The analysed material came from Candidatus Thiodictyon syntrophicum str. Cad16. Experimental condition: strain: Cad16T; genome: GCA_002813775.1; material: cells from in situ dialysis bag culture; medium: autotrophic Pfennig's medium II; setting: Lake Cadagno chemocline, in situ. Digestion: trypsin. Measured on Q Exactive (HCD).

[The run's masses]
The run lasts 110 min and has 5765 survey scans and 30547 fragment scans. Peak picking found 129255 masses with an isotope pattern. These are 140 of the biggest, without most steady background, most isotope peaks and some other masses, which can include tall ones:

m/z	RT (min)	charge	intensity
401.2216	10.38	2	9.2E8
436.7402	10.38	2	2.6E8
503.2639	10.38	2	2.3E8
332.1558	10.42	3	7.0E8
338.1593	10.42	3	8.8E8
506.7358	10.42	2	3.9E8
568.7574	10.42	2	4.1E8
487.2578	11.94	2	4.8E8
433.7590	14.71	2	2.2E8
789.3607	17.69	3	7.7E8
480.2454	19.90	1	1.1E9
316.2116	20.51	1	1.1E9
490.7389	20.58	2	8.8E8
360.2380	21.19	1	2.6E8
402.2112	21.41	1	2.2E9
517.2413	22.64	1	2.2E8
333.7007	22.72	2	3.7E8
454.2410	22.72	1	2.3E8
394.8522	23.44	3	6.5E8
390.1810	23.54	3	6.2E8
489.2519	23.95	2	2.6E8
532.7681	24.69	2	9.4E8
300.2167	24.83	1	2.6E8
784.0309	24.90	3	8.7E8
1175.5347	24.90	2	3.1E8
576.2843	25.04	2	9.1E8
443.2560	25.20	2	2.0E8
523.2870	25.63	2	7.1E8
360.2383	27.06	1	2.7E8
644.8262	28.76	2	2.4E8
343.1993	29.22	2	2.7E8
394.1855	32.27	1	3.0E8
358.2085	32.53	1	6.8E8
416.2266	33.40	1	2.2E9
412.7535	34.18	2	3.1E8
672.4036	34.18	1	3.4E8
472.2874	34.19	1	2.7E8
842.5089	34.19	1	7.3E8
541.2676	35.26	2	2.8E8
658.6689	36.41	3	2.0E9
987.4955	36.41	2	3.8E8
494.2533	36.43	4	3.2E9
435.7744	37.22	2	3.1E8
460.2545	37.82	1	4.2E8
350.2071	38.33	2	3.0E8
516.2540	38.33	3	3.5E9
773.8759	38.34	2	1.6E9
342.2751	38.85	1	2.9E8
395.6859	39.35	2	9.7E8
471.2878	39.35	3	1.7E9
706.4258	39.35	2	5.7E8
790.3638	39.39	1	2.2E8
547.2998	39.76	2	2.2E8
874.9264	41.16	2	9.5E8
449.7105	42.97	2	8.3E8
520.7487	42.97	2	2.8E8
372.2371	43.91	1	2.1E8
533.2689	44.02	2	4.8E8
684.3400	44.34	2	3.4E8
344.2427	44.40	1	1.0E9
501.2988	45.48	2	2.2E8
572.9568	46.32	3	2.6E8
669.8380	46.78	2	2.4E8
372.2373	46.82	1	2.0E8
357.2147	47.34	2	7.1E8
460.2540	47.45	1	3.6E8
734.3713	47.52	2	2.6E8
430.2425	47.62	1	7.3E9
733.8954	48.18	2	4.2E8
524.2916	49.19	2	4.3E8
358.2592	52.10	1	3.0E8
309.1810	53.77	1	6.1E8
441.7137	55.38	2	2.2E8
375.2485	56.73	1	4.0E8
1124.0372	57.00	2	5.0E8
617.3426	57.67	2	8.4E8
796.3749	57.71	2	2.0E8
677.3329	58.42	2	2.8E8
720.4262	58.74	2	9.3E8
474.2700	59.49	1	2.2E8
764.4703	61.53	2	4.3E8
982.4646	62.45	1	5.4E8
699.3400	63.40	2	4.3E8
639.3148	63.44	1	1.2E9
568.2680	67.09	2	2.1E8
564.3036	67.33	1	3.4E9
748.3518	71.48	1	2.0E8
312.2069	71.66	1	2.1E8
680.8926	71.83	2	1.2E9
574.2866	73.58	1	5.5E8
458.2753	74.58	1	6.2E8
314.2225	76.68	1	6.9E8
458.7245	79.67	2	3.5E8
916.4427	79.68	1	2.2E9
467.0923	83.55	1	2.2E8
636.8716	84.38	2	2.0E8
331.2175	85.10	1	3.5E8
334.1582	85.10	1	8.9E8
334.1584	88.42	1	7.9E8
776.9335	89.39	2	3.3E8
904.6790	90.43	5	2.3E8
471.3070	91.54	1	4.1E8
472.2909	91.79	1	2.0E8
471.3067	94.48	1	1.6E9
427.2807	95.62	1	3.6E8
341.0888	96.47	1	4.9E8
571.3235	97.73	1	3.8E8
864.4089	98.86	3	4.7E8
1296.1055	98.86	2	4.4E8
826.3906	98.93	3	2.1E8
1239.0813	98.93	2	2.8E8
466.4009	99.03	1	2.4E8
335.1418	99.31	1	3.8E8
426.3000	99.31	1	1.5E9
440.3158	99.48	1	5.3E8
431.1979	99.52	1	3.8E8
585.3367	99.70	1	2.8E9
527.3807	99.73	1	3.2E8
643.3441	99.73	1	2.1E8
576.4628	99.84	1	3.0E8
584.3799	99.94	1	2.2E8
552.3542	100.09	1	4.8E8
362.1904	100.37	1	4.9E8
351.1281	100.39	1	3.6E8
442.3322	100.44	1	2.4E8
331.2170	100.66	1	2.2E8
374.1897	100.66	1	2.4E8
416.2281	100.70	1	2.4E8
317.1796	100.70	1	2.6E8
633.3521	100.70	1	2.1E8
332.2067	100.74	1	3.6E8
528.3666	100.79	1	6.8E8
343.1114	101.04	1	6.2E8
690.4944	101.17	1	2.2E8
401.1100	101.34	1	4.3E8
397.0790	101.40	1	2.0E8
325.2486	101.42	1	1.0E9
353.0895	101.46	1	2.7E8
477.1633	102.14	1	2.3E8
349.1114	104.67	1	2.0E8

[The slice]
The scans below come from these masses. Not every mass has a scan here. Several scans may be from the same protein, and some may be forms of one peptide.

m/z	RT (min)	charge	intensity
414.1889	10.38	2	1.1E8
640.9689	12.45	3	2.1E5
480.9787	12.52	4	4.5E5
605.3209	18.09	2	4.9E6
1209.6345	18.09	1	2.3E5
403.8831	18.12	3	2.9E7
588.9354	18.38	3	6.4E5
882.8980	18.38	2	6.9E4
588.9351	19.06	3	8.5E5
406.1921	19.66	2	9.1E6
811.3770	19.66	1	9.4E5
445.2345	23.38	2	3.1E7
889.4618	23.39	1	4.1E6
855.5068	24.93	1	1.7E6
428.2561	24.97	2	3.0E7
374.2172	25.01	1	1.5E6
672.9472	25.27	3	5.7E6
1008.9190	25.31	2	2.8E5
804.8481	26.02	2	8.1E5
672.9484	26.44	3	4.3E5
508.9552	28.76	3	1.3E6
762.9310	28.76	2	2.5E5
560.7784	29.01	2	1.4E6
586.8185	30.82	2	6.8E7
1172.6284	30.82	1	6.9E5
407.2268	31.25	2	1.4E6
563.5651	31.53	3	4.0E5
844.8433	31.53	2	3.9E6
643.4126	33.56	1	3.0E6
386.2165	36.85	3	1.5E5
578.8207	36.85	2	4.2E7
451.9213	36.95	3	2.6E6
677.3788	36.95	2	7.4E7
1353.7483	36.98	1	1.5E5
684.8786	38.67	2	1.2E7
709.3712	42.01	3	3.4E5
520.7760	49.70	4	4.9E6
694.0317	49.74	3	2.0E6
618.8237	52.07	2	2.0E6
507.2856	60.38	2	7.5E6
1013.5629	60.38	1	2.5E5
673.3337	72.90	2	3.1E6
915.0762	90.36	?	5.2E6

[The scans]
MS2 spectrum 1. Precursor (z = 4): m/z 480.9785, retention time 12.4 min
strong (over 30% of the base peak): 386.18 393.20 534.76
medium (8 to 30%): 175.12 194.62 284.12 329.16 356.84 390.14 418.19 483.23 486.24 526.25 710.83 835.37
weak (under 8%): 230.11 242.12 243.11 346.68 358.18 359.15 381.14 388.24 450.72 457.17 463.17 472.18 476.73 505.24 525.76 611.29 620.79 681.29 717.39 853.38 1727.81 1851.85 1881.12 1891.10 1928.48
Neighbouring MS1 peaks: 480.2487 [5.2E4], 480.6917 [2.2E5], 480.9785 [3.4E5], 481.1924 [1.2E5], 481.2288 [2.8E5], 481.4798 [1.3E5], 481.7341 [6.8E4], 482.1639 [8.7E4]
Marked peaks: 175.12 (y1 +R), 388.24 (y3 +GR), 194.62 (y3^2+), 393.20 (y7^2+), 450.72 (y8^2+ +D), 486.24 (y9^2+ +A), 534.76 (y10^2+ +P), 356.84 (y10^3+), 620.79 (y12^2+ +GD), 329.16 (b3 +RGD), 386.18 (b4 +G), 483.23 (b5 +P), 242.12 (b5^2+), 853.38 (b9), 525.76 (y10-H2O^2+), 526.25 (y10-NH3^2+), 710.83 (y14-H2O^2+), 835.37 (b9-H2O), 418.19 (b9-H2O^2+), 358.18 (a4), 284.12 (internal DPA)
Putative peptide: RGDGPPTGDPADGPQDGRR 99%

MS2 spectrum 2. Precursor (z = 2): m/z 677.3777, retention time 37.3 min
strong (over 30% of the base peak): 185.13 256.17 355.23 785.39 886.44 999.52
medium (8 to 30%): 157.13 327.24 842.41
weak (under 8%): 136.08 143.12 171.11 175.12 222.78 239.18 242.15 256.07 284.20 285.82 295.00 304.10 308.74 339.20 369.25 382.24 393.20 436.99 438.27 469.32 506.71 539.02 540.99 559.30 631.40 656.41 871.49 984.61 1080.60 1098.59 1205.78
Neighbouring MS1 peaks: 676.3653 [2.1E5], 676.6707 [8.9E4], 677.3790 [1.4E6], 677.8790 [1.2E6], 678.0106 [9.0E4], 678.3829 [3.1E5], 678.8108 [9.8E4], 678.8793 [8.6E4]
Marked peaks: 175.12 (y1 +R), 559.30 (y4 +QQQ), 785.39 (y6 +PE), 393.20 (y6^2+), 886.44 (y7 +T), 999.52 (y8 +L), 1098.59 (y9 +V), 185.13 (b2 +IA), 256.17 (b3 +A), 355.23 (b4 +V), 157.13 (a2), 327.24 (a4), 143.12 (internal AV-CO), 171.11 (internal AV), 242.15 (internal AAV), 284.20 (internal AVL)
Putative peptide: IAAVLTPEQQQR 99%

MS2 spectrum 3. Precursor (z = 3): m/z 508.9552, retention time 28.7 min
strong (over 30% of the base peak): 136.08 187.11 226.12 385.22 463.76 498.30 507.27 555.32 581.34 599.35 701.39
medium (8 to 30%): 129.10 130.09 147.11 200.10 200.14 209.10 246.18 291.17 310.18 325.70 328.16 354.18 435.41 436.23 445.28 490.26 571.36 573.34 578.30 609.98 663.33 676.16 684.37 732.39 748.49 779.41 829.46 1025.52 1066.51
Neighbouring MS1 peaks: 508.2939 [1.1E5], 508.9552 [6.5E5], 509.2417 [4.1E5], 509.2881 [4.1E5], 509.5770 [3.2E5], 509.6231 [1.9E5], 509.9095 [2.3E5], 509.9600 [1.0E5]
Marked peaks: 147.11 (y1 +K), 246.18 (y2 +V), 445.28 (y4 +AQ), 573.34 (y5 +Q), 701.39 (y6 +Q), 829.46 (y7 +Q), 463.76 (y8^2+ +P), 385.22 (b3 +RLD), 498.30 (b4 +L), 599.35 (b5 +T), 129.10 (y1-H2O), 130.09 (y1-NH3), 684.37 (y6-NH3), 581.34 (b5-H2O), 291.17 (b5-H2O^2+), 571.36 (a5), 200.10 (internal QA), 226.12 (internal PQ), 328.16 (internal QQA), 354.18 (internal PQQ)
Putative peptide: RLDLTPQQQAQVK 99%

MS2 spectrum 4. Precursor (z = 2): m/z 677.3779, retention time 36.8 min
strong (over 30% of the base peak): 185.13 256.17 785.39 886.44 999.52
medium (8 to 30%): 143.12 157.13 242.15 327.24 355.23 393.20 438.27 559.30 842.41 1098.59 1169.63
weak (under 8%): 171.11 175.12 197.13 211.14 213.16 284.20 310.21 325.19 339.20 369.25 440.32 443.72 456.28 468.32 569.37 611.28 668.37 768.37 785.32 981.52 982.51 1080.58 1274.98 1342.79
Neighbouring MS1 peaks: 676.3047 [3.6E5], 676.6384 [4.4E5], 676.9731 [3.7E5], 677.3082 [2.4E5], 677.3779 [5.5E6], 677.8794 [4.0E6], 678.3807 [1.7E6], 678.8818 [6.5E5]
Same precursor as scan 2. Recurring here: scan 2's b4, y1, y4, y6, y6^2+, y7, y8 and y9.
Marked peaks: 175.12 (y1 +R), 559.30 (y4 +QQQ), 785.39 (y6 +PE), 393.20 (y6^2+), 886.44 (y7 +T), 443.72 (y7^2+), 999.52 (y8 +L), 1098.59 (y9 +V), 1169.63 (y10 +A), 185.13 (b2 +IA), 256.17 (b3 +A), 355.23 (b4 +V), 468.32 (b5 +L), 569.37 (b6 +T), 768.37 (y6-NH3), 981.52 (y8-H2O), 1080.58 (y9-H2O), 157.13 (a2), 327.24 (a4), 440.32 (a5), 668.37 (prec-H2O^2+), 143.12 (internal AV-CO), 171.11 (internal AV), 213.16 (internal VL), 242.15 (internal AAV), 284.20 (internal AVL), 611.28 (internal PEQQQ)
Putative peptide: IAAVLTPEQQQR 99%

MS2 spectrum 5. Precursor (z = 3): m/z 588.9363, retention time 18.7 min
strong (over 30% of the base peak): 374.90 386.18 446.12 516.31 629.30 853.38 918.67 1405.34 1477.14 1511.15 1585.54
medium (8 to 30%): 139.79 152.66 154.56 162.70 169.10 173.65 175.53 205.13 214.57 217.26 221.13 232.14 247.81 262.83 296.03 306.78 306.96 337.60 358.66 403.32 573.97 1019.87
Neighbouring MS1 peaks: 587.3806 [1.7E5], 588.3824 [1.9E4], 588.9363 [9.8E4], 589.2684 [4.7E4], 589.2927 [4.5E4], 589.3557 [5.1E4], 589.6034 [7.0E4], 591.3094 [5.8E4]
Compared with scan 1, this peptide measures about 156.10 Da lighter. Recurring here: that scan's b4 and b9. Moved by the same mass: that scan's y3 to 232.14 (y2 here).
Marked peaks: 232.14 (y2 +GR), 629.30 (y6), 386.18 (b4), 853.38 (b9)
Putative peptide: RGDGPPTGDPADGPQDGR 60%

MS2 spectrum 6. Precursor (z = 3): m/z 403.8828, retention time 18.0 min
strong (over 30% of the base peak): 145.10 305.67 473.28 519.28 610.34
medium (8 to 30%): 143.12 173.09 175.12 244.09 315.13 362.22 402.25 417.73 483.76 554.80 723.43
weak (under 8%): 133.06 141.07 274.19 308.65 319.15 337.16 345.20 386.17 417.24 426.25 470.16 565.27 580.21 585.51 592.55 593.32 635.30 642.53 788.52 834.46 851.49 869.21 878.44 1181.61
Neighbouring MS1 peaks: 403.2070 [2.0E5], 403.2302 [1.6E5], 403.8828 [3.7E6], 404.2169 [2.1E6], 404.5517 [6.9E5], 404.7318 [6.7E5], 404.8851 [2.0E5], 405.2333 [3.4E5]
Marked peaks: 175.12 (y1 +R), 274.19 (y2 +V), 402.25 (y3 +Q), 473.28 (y4 +A), 610.34 (y5 +H), 305.67 (y5^2+), 723.43 (y6 +L), 362.22 (y6^2+), 851.49 (y7 +Q), 426.25 (y7^2+), 483.76 (y8^2+ +D), 519.28 (y9^2+ +A), 554.80 (y10^2+ +A), 173.09 (b2 +TA), 593.32 (y5-NH3), 834.46 (y7-NH3), 417.73 (y7-NH3^2+), 145.10 (a2), 244.09 (internal DQ), 315.13 (internal ADQ), 337.16 (internal HAQ), 386.17 (internal AADQ)
Putative peptide: TAADQLHAQVR 99%

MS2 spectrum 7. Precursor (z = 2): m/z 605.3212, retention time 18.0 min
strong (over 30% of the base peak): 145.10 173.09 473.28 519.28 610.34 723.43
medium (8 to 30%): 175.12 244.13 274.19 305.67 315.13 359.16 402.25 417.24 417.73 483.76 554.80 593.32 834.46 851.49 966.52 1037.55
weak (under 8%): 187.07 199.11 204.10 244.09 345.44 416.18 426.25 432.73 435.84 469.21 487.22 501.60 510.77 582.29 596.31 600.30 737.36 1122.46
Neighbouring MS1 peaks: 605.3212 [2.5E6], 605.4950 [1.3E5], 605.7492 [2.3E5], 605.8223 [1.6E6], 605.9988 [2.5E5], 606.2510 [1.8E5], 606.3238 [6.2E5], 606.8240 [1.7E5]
Same neutral mass as scan 6, at another charge and at about the same time. Shared peaks include scan 6's y5, y5^2+, y6, y7, y7^2+, y8^2+, y9^2+ and y10^2+.
Marked peaks: 175.12 (y1 +R), 274.19 (y2 +V), 402.25 (y3 +Q), 473.28 (y4 +A), 610.34 (y5 +H), 305.67 (y5^2+), 723.43 (y6 +L), 851.49 (y7 +Q), 426.25 (y7^2+), 966.52 (y8 +D), 483.76 (y8^2+), 1037.55 (y9 +A), 519.28 (y9^2+), 554.80 (y10^2+ +A), 173.09 (b2 +TA), 244.13 (b3 +A), 359.16 (b4 +D), 487.22 (b5 +Q), 600.30 (b6 +L), 737.36 (b7 +H), 593.32 (y5-NH3), 834.46 (y7-NH3), 417.73 (y7-NH3^2+), 510.77 (y9-NH3^2+), 469.21 (b5-H2O), 582.29 (b6-H2O), 145.10 (a2), 596.31 (prec-H2O^2+), 187.07 (internal AD), 244.09 (internal DQ), 315.13 (internal ADQ)
Putative peptide: TAADQLHAQVR 99%

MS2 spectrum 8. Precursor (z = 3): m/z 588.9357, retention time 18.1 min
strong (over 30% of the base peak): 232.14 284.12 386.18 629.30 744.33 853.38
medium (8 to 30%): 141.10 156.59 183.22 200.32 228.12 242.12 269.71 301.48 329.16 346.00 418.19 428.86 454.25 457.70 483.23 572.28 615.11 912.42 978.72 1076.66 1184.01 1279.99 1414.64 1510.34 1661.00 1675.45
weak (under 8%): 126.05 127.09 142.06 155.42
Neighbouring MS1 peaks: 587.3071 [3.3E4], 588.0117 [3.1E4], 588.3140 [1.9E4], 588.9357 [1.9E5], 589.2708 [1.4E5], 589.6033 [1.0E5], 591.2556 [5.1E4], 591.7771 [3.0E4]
Against scan 1, the neutral mass is about 156.10 Da lighter. Recurring here: scan 1's b3, b4, b5, b5^2+ and b9. Moved by the same mass: that scan's y3 to 232.14 (y2 here).
Marked peaks: 232.14 (y2 +GR), 572.28 (y5 +PQD), 629.30 (y6 +G), 744.33 (y7 +D), 912.42 (y9 +PA), 329.16 (b3 +RGD), 386.18 (b4 +G), 483.23 (b5 +P), 242.12 (b5^2+), 853.38 (b9), 418.19 (b9-H2O^2+), 284.12 (internal DPA)
Putative peptide: RGDGPPTGDPADGPQDGR 90%

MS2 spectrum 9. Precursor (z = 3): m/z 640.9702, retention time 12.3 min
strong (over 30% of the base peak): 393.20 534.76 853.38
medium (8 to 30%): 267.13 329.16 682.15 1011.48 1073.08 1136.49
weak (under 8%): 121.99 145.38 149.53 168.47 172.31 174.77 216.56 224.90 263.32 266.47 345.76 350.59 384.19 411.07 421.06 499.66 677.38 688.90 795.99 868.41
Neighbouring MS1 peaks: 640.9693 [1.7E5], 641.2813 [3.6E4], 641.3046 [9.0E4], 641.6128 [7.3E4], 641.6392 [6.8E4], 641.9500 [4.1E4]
The same neutral mass as scan 1, at another charge and at about the same time. Shared peaks include that scan's b3, b9, y7^2+ and y10^2+.
Marked peaks: 393.20 (y7^2+), 534.76 (y10^2+ +PAD), 329.16 (b3 +RGD), 853.38 (b9), 1136.49 (b12 +PAD)
Putative peptide: RGDGPPTGDPADGPQDGRR 60%

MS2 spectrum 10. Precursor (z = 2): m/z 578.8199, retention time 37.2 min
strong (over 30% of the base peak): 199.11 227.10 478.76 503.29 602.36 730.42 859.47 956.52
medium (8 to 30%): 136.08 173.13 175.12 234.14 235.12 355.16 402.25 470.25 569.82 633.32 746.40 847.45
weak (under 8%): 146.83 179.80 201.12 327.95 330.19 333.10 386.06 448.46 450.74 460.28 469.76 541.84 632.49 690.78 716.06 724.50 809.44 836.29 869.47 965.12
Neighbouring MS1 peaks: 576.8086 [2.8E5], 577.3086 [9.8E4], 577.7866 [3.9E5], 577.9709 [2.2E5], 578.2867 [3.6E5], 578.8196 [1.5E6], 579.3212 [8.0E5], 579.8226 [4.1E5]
Marked peaks: 175.12 (y1 +R), 402.25 (y3 +QV), 503.29 (y4 +T), 602.36 (y5 +V), 730.42 (y6 +Q), 859.47 (y7 +E), 956.52 (y8 +P), 478.76 (y8^2+), 201.12 (b2 +LS), 469.76 (y8-H2O^2+), 470.25 (y8-NH3^2+), 173.13 (a2), 569.82 (prec-H2O^2+), 199.11 (internal PE-CO), 227.10 (internal PE), 355.16 (internal PEQ)
Putative peptide: LSPEQVTQVR 99%

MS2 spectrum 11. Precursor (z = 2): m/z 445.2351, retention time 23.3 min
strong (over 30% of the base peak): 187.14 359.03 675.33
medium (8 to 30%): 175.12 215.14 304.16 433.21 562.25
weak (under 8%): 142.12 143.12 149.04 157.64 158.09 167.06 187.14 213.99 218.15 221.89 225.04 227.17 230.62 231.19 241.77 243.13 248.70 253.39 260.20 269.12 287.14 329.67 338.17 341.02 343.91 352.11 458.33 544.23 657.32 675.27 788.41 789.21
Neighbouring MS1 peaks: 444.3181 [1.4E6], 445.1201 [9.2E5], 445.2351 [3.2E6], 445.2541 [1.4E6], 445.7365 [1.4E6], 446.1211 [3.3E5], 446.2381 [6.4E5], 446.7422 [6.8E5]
Marked peaks: 175.12 (y1 +R), 304.16 (y2 +E), 433.21 (y3 +E), 562.25 (y4 +E), 675.33 (y5 +L), 338.17 (y5^2+), 788.41 (y6 +I), 215.14 (b2 +TI), 158.09 (y1-NH3), 287.14 (y2-NH3), 544.23 (y4-H2O), 657.32 (y5-H2O), 187.14 (a2), 227.17 (internal IL), 243.13 (internal LE)
Putative peptide: TILEEER 99%

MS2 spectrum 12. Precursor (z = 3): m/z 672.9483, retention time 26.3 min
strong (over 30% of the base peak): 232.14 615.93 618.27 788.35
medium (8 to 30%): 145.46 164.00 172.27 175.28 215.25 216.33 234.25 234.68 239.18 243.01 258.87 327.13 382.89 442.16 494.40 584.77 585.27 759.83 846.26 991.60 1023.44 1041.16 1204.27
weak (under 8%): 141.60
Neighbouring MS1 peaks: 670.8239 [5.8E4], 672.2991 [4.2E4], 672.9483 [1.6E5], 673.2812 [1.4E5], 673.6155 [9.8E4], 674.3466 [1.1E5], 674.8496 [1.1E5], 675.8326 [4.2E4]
Marked peaks: 232.14 (y2 +GR), 618.27 (y11^2+), 759.83 (y14^2+ +PAD), 788.35 (y15^2+ +G), 327.13 (b4), 442.16 (b5 +D)
Putative peptide: DGPGDGPADGPEYDNGRDGR 90%

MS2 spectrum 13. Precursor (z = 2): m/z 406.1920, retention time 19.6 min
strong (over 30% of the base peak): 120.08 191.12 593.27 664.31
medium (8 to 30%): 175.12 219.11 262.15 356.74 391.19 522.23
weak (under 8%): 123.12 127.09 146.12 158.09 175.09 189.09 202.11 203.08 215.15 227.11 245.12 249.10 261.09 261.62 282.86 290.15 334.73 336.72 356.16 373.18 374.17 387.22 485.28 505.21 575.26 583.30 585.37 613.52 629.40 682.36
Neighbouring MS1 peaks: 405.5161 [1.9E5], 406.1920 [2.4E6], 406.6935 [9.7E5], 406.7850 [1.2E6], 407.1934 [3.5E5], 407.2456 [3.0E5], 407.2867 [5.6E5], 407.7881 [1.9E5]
Marked peaks: 175.12 (y1 +R), 262.15 (y2 +S), 391.19 (y3 +E), 522.23 (y4 +M), 261.62 (y4^2+), 593.27 (y5 +A), 664.31 (y6 +A), 219.11 (b2 +FA), 290.15 (b3 +A), 158.09 (y1-NH3), 245.12 (y2-NH3), 373.18 (y3-H2O), 374.17 (y3-NH3), 505.21 (y4-NH3), 575.26 (y5-H2O), 191.12 (a2), 175.09 (internal AM-CO), 203.08 (internal AM), 261.09 (internal ME), 120.08 (immonium F)
Putative peptide: FAAMESR 99%

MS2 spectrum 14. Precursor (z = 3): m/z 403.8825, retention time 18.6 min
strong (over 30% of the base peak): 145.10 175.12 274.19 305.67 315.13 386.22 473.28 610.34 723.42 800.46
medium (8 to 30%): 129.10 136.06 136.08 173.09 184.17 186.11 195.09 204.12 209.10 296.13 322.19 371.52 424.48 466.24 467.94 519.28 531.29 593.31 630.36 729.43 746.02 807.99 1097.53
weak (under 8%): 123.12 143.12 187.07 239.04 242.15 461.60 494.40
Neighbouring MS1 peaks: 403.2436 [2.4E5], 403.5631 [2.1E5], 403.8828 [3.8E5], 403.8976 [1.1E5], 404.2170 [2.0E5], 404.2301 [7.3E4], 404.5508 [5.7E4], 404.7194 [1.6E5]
The same precursor as scan 6. Shared peaks include that scan's b2, y1, y2, y4, y5, y5^2+, y6 and y9^2+.
Marked peaks: 175.12 (y1 +R), 274.19 (y2 +V), 473.28 (y4 +AQ), 610.34 (y5 +H), 305.67 (y5^2+), 723.42 (y6 +L), 519.28 (y9^2+ +ADQ), 173.09 (b2 +TA), 593.31 (y5-NH3), 145.10 (a2), 187.07 (internal AD), 209.10 (internal HA), 242.15 (internal QL), 315.13 (internal ADQ)
Putative peptide: TAADQLHAQVR 99%
Probably co-isolated: ITGHAVVQEVR, charge 3, m/z 403.56; its peaks: 531.29 (y4), 630.36 (y5), 729.43 (y6), 800.46 (y7)

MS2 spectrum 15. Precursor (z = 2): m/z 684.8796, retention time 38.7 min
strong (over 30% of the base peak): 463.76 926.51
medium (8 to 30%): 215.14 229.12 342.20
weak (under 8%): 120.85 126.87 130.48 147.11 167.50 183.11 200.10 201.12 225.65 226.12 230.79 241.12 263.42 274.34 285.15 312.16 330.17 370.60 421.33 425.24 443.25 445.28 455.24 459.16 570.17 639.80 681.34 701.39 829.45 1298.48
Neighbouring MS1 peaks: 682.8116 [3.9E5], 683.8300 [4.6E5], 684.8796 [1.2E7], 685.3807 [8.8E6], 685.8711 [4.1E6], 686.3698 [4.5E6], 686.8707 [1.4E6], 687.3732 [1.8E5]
Against scan 3, this peptide measures about 156.10 Da lighter. Shared peaks include scan 3's y1, y4, y6, y7 and y8^2+. Shifted by that mass: scan 3's b3 to 229.12 (b2 here), b4 to 342.20 (b3 here), b5 to 443.25 (b4 here).
Marked peaks: 147.11 (y1 +K), 445.28 (y4 +AQV), 701.39 (y6 +QQ), 829.45 (y7 +Q), 926.51 (y8 +P), 463.76 (y8^2+), 229.12 (b2 +LD), 342.20 (b3 +L), 443.25 (b4 +T), 455.24 (y8-NH3^2+), 425.24 (b4-H2O), 201.12 (a2), 200.10 (internal QA), 215.14 (internal LT), 226.12 (internal PQ), 312.16 (internal DLT-H2O), 330.17 (internal DLT), 681.34 (internal PQQQAQ)
Putative peptide: LDLTPQQQAQVK 99%

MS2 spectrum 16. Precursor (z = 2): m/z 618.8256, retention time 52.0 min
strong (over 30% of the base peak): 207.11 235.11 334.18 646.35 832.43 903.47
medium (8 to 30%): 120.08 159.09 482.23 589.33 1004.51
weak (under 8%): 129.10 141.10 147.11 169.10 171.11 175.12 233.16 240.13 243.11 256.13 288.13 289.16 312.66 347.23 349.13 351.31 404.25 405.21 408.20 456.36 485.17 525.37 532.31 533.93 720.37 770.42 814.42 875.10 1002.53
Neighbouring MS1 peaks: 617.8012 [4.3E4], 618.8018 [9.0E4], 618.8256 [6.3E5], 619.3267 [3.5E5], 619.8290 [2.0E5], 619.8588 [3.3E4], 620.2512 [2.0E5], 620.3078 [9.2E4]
Marked peaks: no ion series assigned
Putative peptide: unidentified

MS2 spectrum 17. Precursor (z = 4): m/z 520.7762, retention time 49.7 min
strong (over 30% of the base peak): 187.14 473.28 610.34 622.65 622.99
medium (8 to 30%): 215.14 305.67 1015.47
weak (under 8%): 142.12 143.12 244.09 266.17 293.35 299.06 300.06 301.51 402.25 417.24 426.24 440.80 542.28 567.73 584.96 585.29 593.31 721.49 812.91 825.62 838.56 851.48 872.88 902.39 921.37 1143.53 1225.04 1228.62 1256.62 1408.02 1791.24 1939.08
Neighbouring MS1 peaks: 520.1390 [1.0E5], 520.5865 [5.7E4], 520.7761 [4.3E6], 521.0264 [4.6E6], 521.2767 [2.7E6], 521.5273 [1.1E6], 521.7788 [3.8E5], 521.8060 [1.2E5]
Against scan 7, this peptide measures about 870.45 Da heavier. Recurring here: scan 7's y3, y4, y5, y5^2+, y7 and y7^2+.
Marked peaks: 402.25 (y3 +QVR), 473.28 (y4 +A), 610.34 (y5 +H), 305.67 (y5^2+), 851.48 (y7 +QL), 426.24 (y7^2+), 584.96 (y15^3+), 622.65 (y16^3+ +L), 215.14 (b2 +TI), 593.31 (y5-NH3), 187.14 (a2), 244.09 (internal DQ), 585.29 (y15^3+ isotope), 622.99 (y16^3+ isotope)
Putative peptide: TILEEERTAADQLHAQVR 90%

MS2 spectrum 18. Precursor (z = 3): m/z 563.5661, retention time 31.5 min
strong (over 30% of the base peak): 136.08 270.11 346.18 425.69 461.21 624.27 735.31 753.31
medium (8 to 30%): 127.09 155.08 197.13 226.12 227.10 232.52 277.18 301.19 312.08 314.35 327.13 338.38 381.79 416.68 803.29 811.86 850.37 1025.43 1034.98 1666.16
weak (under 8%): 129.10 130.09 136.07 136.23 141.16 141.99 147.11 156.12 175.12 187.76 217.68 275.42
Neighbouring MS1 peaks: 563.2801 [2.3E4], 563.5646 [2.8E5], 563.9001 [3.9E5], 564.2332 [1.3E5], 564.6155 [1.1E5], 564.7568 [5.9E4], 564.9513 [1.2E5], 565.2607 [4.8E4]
Marked peaks: 175.12 (y1 +R), 346.18 (y3 +NG), 461.21 (y4 +D), 624.27 (y5 +Y), 753.31 (y6 +E), 850.37 (y7 +P), 425.69 (y7^2+), 270.11 (b3 +DGP), 327.13 (b4 +G), 735.31 (y6-H2O), 416.68 (y7-H2O^2+), 127.09 (internal GP-CO), 155.08 (internal GP), 226.12 (internal GPA), 227.10 (internal PE), 136.08 (immonium Y)
Putative peptide: DGPGDGPADGPEYDNGR 99%

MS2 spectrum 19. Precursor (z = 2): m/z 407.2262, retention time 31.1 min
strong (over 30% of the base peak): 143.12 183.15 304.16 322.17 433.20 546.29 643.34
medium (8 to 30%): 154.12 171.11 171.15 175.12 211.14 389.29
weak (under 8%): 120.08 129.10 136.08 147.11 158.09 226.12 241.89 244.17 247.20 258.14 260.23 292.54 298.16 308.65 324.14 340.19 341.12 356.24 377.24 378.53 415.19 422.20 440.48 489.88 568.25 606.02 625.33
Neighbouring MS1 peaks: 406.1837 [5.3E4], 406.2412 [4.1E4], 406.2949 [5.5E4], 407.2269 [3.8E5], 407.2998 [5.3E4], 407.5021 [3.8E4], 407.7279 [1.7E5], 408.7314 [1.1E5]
Marked peaks: 175.12 (y1 +R), 304.16 (y2 +E), 433.20 (y3 +E), 546.29 (y4 +L), 643.34 (y5 +P), 322.17 (y5^2+), 171.11 (b2 +GL), 158.09 (y1-NH3), 415.19 (y3-H2O), 625.33 (y5-H2O), 143.12 (a2), 183.15 (internal LP-CO), 211.14 (internal LP), 340.19 (internal PLE)
Putative peptide: GLPLEER 99%

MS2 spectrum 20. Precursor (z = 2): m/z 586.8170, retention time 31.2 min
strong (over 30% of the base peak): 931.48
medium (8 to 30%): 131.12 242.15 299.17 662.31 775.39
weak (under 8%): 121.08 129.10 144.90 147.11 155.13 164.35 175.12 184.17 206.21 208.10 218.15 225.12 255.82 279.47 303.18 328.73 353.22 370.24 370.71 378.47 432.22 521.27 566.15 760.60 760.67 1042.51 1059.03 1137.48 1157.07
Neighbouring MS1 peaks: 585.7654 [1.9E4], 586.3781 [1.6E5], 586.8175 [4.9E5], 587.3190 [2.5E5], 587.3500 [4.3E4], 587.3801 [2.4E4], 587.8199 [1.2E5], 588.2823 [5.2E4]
Marked peaks: 175.12 (y1 +R), 303.18 (y2 +Q), 432.22 (y3 +E), 662.31 (y5 +TE), 775.39 (y6 +L), 931.48 (y8 +GV), 242.15 (b2 +IQ), 299.17 (b3 +G), 1042.51 (y9-NH3), 521.27 (y9-H2O^2+), 225.12 (b2-NH3)
Putative peptide: IQGVLTEEQR 99%

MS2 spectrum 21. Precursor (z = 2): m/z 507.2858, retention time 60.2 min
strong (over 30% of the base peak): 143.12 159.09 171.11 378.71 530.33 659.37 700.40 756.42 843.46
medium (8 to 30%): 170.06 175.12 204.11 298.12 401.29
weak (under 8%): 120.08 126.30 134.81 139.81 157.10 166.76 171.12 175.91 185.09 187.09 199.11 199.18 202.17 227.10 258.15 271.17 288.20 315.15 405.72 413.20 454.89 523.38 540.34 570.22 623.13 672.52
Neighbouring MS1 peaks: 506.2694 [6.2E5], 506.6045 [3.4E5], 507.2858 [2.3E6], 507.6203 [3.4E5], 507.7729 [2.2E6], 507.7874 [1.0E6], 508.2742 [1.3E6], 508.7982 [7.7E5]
Marked peaks: 175.12 (y1 +R), 288.20 (y2 +L), 401.29 (y3 +L), 530.33 (y4 +E), 659.37 (y5 +E), 756.42 (y6 +P), 378.71 (y6^2+), 843.46 (y7 +S), 171.11 (b2 +GL), 258.15 (b3 +S), 271.17 (y2-NH3), 143.12 (a2), 157.10 (internal SP-CO), 185.09 (internal SP), 199.11 (internal PE-CO), 227.10 (internal PE)
Putative peptide: GLSPEELLR 99%

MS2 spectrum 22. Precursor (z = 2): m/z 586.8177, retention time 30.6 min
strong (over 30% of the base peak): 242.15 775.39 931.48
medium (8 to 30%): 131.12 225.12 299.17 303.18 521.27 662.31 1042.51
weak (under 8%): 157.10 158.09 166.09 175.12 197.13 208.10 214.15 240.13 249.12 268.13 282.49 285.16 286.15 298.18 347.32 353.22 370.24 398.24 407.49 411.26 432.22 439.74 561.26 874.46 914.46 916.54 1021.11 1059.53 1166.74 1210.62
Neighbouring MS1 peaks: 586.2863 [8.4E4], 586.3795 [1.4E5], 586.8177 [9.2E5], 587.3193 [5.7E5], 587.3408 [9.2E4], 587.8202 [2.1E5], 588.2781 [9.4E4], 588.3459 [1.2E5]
The same precursor as scan 20. Recurring here: that scan's b2, b3, y1, y2, y3, y5, y6 and y8.
Marked peaks: 175.12 (y1 +R), 303.18 (y2 +Q), 432.22 (y3 +E), 561.26 (y4 +E), 662.31 (y5 +T), 775.39 (y6 +L), 874.46 (y7 +V), 931.48 (y8 +G), 1059.53 (y9 +Q), 242.15 (b2 +IQ), 299.17 (b3 +G), 398.24 (b4 +V), 158.09 (y1-NH3), 286.15 (y2-NH3), 914.46 (y8-NH3), 1042.51 (y9-NH3), 521.27 (y9-H2O^2+), 225.12 (b2-NH3), 214.15 (a2), 370.24 (a4), 157.10 (internal GV), 285.16 (internal QGV)
Putative peptide: IQGVLTEEQR 99%

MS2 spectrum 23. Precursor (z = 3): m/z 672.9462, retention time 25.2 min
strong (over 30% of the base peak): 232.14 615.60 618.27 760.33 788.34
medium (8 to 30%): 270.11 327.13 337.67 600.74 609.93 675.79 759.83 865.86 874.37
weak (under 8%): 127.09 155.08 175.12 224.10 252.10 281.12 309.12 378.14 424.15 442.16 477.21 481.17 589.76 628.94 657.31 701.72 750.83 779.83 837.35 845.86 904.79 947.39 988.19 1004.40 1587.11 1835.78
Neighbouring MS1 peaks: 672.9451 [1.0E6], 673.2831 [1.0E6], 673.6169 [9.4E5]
The same precursor as scan 12. Shared peaks include that scan's b4, b5, y2, y11^2+, y14^2+ and y15^2+.
Marked peaks: 175.12 (y1 +R), 232.14 (y2 +G), 337.67 (y6^2+), 589.76 (y10^2+), 618.27 (y11^2+ +G), 675.79 (y12^2+ +D), 759.83 (y14^2+ +PA), 788.34 (y15^2+ +G), 845.86 (y16^2+ +D), 874.37 (y17^2+ +G), 615.60 (y18^3+ +P), 270.11 (b3 +DGP), 327.13 (b4 +G), 442.16 (b5 +D), 657.31 (y6-NH3), 750.83 (y14-H2O^2+), 779.83 (y15-NH3^2+), 837.35 (y16-NH3^2+), 865.86 (y17-NH3^2+), 252.10 (b3-H2O), 309.12 (b4-H2O), 424.15 (b5-H2O), 481.17 (b6-H2O), 127.09 (internal GP-CO), 155.08 (internal GP), 760.33 (y14^2+ isotope)
Putative peptide: DGPGDGPADGPEYDNGRDGR 99%

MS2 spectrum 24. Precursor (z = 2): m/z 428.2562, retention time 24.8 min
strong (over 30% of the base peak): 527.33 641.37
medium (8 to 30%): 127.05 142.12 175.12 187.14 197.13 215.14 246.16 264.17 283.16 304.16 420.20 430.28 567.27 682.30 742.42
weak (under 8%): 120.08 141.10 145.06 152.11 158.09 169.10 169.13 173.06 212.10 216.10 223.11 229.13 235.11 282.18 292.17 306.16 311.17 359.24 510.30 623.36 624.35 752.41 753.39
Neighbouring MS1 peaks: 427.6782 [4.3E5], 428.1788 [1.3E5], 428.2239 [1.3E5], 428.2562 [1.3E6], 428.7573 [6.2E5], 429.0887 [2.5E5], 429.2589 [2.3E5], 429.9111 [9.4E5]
Marked peaks: 175.12 (y1 +R), 246.16 (y2 +A), 359.24 (y3 +L), 430.28 (y4 +A), 527.33 (y5 +P), 264.17 (y5^2+), 641.37 (y6 +N), 742.42 (y7 +T), 215.14 (b2 +LT), 158.09 (y1-NH3), 229.13 (y2-NH3), 510.30 (y5-NH3), 624.35 (y6-NH3), 197.13 (b2-H2O), 311.17 (b3-H2O), 187.14 (a2), 141.10 (internal PA-CO), 169.10 (internal PA), 212.10 (internal NP), 216.10 (internal TN), 282.18 (internal PAL)
Putative peptide: LTNPALAR 99%

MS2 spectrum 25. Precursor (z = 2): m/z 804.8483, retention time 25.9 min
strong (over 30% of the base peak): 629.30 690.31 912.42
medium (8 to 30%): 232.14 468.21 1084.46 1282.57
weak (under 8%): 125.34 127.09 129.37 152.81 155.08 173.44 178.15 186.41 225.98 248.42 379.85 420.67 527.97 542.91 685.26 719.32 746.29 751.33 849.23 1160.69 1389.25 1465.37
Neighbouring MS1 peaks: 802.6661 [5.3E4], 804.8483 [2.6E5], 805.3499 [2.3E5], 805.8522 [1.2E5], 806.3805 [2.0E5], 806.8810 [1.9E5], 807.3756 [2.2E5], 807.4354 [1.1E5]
Relative to scan 8, this peptide measures about 156.10 Da lighter. Recurring here: scan 8's y2, y6 and y9.
Marked peaks: 232.14 (y2 +GR), 629.30 (y6), 912.42 (y9 +PAD), 1084.46 (y11 +GD), 1282.57 (y13 +PT), 690.31 (y14^2+ +P), 127.09 (internal GP-CO), 155.08 (internal GP), 468.21 (internal PPTGD)
Putative peptide: GDGPPTGDPADGPQDGR 90%

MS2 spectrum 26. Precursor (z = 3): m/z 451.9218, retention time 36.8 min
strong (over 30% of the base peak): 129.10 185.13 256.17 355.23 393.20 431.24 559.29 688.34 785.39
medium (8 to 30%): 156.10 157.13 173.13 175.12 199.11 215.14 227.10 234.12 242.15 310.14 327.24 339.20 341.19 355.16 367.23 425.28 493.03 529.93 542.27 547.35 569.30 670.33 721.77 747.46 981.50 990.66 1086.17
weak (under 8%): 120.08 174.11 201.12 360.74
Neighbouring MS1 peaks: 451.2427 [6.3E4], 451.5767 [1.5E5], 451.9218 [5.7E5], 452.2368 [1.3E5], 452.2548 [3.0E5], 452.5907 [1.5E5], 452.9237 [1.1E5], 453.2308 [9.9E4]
Same neutral mass as scan 4, in a different charge state and at about the same time. The peaks in common include scan 4's b2, b3, b4, y1, y4, y6 and y6^2+.
Marked peaks: 175.12 (y1 +R), 431.24 (y3 +QQ), 559.29 (y4 +Q), 688.34 (y5 +E), 785.39 (y6 +P), 393.20 (y6^2+), 185.13 (b2 +IA), 256.17 (b3 +A), 355.23 (b4 +V), 542.27 (y4-NH3), 670.33 (y5-H2O), 157.13 (a2), 327.24 (a4), 199.11 (internal TP), 215.14 (internal LT), 227.10 (internal PE), 242.15 (internal AAV), 355.16 (internal PEQ)
Putative peptide: IAAVLTPEQQQR 99%

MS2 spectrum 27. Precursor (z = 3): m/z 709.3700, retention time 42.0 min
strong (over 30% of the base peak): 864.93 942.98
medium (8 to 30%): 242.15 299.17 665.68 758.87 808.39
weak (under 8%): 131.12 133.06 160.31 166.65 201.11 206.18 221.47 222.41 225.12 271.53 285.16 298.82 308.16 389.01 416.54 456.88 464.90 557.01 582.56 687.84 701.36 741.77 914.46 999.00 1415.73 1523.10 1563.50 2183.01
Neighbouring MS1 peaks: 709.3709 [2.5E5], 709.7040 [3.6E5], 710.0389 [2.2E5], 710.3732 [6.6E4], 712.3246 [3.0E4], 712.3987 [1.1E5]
Marked peaks: 701.36 (y6), 808.39 (y14^2+), 864.93 (y15^2+ +L), 914.46 (y16^2+ +V), 942.98 (y17^2+ +G), 242.15 (b2 +IQ), 299.17 (b3 +G), 225.12 (b2-NH3), 285.16 (internal QGV)
Putative peptide: IQGVLTEEQRAAEAAQQQR 90%

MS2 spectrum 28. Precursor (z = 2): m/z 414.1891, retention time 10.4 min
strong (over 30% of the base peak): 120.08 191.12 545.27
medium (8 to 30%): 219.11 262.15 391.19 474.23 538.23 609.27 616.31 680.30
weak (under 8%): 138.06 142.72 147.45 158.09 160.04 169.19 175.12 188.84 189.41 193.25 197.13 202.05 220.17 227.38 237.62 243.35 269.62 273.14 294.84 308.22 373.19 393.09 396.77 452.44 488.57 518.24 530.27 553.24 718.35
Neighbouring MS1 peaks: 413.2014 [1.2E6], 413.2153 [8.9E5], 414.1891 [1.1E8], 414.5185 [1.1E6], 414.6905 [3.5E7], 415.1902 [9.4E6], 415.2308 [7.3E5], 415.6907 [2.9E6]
Relative to scan 13, the neutral mass is about 15.99 Da heavier. The peaks in common include scan 13's b2, y1, y2 and y3. Moved by the same mass, divided by the ion's charge: that scan's y4 to 538.23, y4^2+ to 269.62, y5 to 609.27, y6 to 680.30.
Marked peaks: 175.12 (y1 +R), 262.15 (y2 +S), 391.19 (y3 +E), 538.23 (y4 +M(+15.99)), 269.62 (y4^2+), 609.27 (y5 +A), 680.30 (y6 +A), 219.11 (b2 +FA), 158.09 (y1-NH3), 373.19 (y3-H2O), 474.23 (y4-CH4SO), 237.62 (y4-CH4SO^2+), 545.27 (y5-CH4SO), 616.31 (y6-CH4SO), 191.12 (a2), 120.08 (immonium F)
Putative peptide: FAAM(+15.99)ESR 99%

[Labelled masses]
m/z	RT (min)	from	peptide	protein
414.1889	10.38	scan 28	FAAM(+15.99)ESR	Uncharacterized protein (A0A2K8U3F3)
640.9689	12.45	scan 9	RGDGPPTGDPADGPQDGRR (uncertain)	Uncharacterized protein (A0A2K8U3F3), if the peptide is right
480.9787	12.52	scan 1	RGDGPPTGDPADGPQDGRR	Uncharacterized protein (A0A2K8U3F3)
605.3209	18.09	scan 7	TAADQLHAQVR	Uncharacterized protein (A0A2K8U3F3)
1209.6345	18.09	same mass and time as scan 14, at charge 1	TAADQLHAQVR	Uncharacterized protein (A0A2K8U3F3)
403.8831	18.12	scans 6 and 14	TAADQLHAQVR	Uncharacterized protein (A0A2K8U3F3)
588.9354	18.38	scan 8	RGDGPPTGDPADGPQDGR	Uncharacterized protein (A0A2K8U3F3)
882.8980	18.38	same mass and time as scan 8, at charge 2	RGDGPPTGDPADGPQDGR	Uncharacterized protein (A0A2K8U3F3)
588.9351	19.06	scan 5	RGDGPPTGDPADGPQDGR (uncertain)	Uncharacterized protein (A0A2K8U3F3), if the peptide is right
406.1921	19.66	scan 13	FAAMESR	Uncharacterized protein (A0A2K8U3F3)
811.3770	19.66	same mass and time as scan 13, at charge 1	FAAMESR	Uncharacterized protein (A0A2K8U3F3)
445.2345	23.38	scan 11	TILEEER	Uncharacterized protein (A0A2K8U3F3)
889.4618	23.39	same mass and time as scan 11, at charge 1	TILEEER	Uncharacterized protein (A0A2K8U3F3)
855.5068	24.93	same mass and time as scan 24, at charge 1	LTNPALAR	Uncharacterized protein (A0A2K8U3F3)
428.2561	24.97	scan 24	LTNPALAR	Uncharacterized protein (A0A2K8U3F3)
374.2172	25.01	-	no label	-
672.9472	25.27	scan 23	DGPGDGPADGPEYDNGRDGR	Uncharacterized protein (A0A2K8U3F3)
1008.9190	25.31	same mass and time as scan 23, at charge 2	DGPGDGPADGPEYDNGRDGR	Uncharacterized protein (A0A2K8U3F3)
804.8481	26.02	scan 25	GDGPPTGDPADGPQDGR	Uncharacterized protein (A0A2K8U3F3)
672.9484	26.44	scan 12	DGPGDGPADGPEYDNGRDGR	Uncharacterized protein (A0A2K8U3F3)
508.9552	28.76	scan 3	RLDLTPQQQAQVK	Uncharacterized protein (A0A2K8U3F3)
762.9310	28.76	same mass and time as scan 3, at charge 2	RLDLTPQQQAQVK	Uncharacterized protein (A0A2K8U3F3)
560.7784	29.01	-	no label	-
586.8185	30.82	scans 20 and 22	IQGVLTEEQR	Uncharacterized protein (A0A2K8U3F3)
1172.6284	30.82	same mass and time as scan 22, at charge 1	IQGVLTEEQR	Uncharacterized protein (A0A2K8U3F3)
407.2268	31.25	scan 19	GLPLEER	Uncharacterized protein (A0A2K8UEF9)
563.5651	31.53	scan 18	DGPGDGPADGPEYDNGR	Uncharacterized protein (A0A2K8U3F3)
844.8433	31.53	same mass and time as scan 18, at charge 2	DGPGDGPADGPEYDNGR	Uncharacterized protein (A0A2K8U3F3)
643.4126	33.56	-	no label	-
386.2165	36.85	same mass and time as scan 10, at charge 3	LSPEQVTQVR	Uncharacterized protein (A0A2K8U3F3)
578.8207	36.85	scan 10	LSPEQVTQVR	Uncharacterized protein (A0A2K8U3F3)
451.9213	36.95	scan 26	IAAVLTPEQQQR	Uncharacterized protein (A0A2K8U3F3)
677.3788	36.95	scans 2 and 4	IAAVLTPEQQQR	Uncharacterized protein (A0A2K8U3F3)
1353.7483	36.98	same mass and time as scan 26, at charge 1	IAAVLTPEQQQR	Uncharacterized protein (A0A2K8U3F3)
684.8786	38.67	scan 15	LDLTPQQQAQVK	Uncharacterized protein (A0A2K8U3F3)
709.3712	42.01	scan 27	IQGVLTEEQRAAEAAQQQR	Uncharacterized protein (A0A2K8U3F3)
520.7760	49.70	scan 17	TILEEERTAADQLHAQVR	Uncharacterized protein (A0A2K8U3F3)
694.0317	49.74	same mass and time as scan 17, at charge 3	TILEEERTAADQLHAQVR	Uncharacterized protein (A0A2K8U3F3)
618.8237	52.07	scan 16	no label	-
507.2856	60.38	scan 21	GLSPEELLR	Uncharacterized protein (A0A2K8UEF9)
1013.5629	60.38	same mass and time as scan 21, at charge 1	GLSPEELLR	Uncharacterized protein (A0A2K8UEF9)
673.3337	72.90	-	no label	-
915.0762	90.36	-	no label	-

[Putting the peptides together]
- Scans 1, 2, 3, 4, 6, 7, 8, 10, 11, 12, 13, 14, 15, 17, 18, 20, 22, 23, 24, 25, 26, 27 and 28: 16 peptides of Uncharacterized protein (THSYN_03460, A0A2K8U3F3, Candidatus Thiodictyon). These scans cover residues 46-76, 79-97, 112-121, 128-135, 142-160 and 167-205 of its 205 residues. Scans 5 and 9 may belong here too.
- Scans 19 and 21: 2 peptides of Uncharacterized protein (THSYN_25045, A0A2K8UEF9, Candidatus Thiodictyon). These scans cover residues 160-168 and 187-193 of its 217 residues.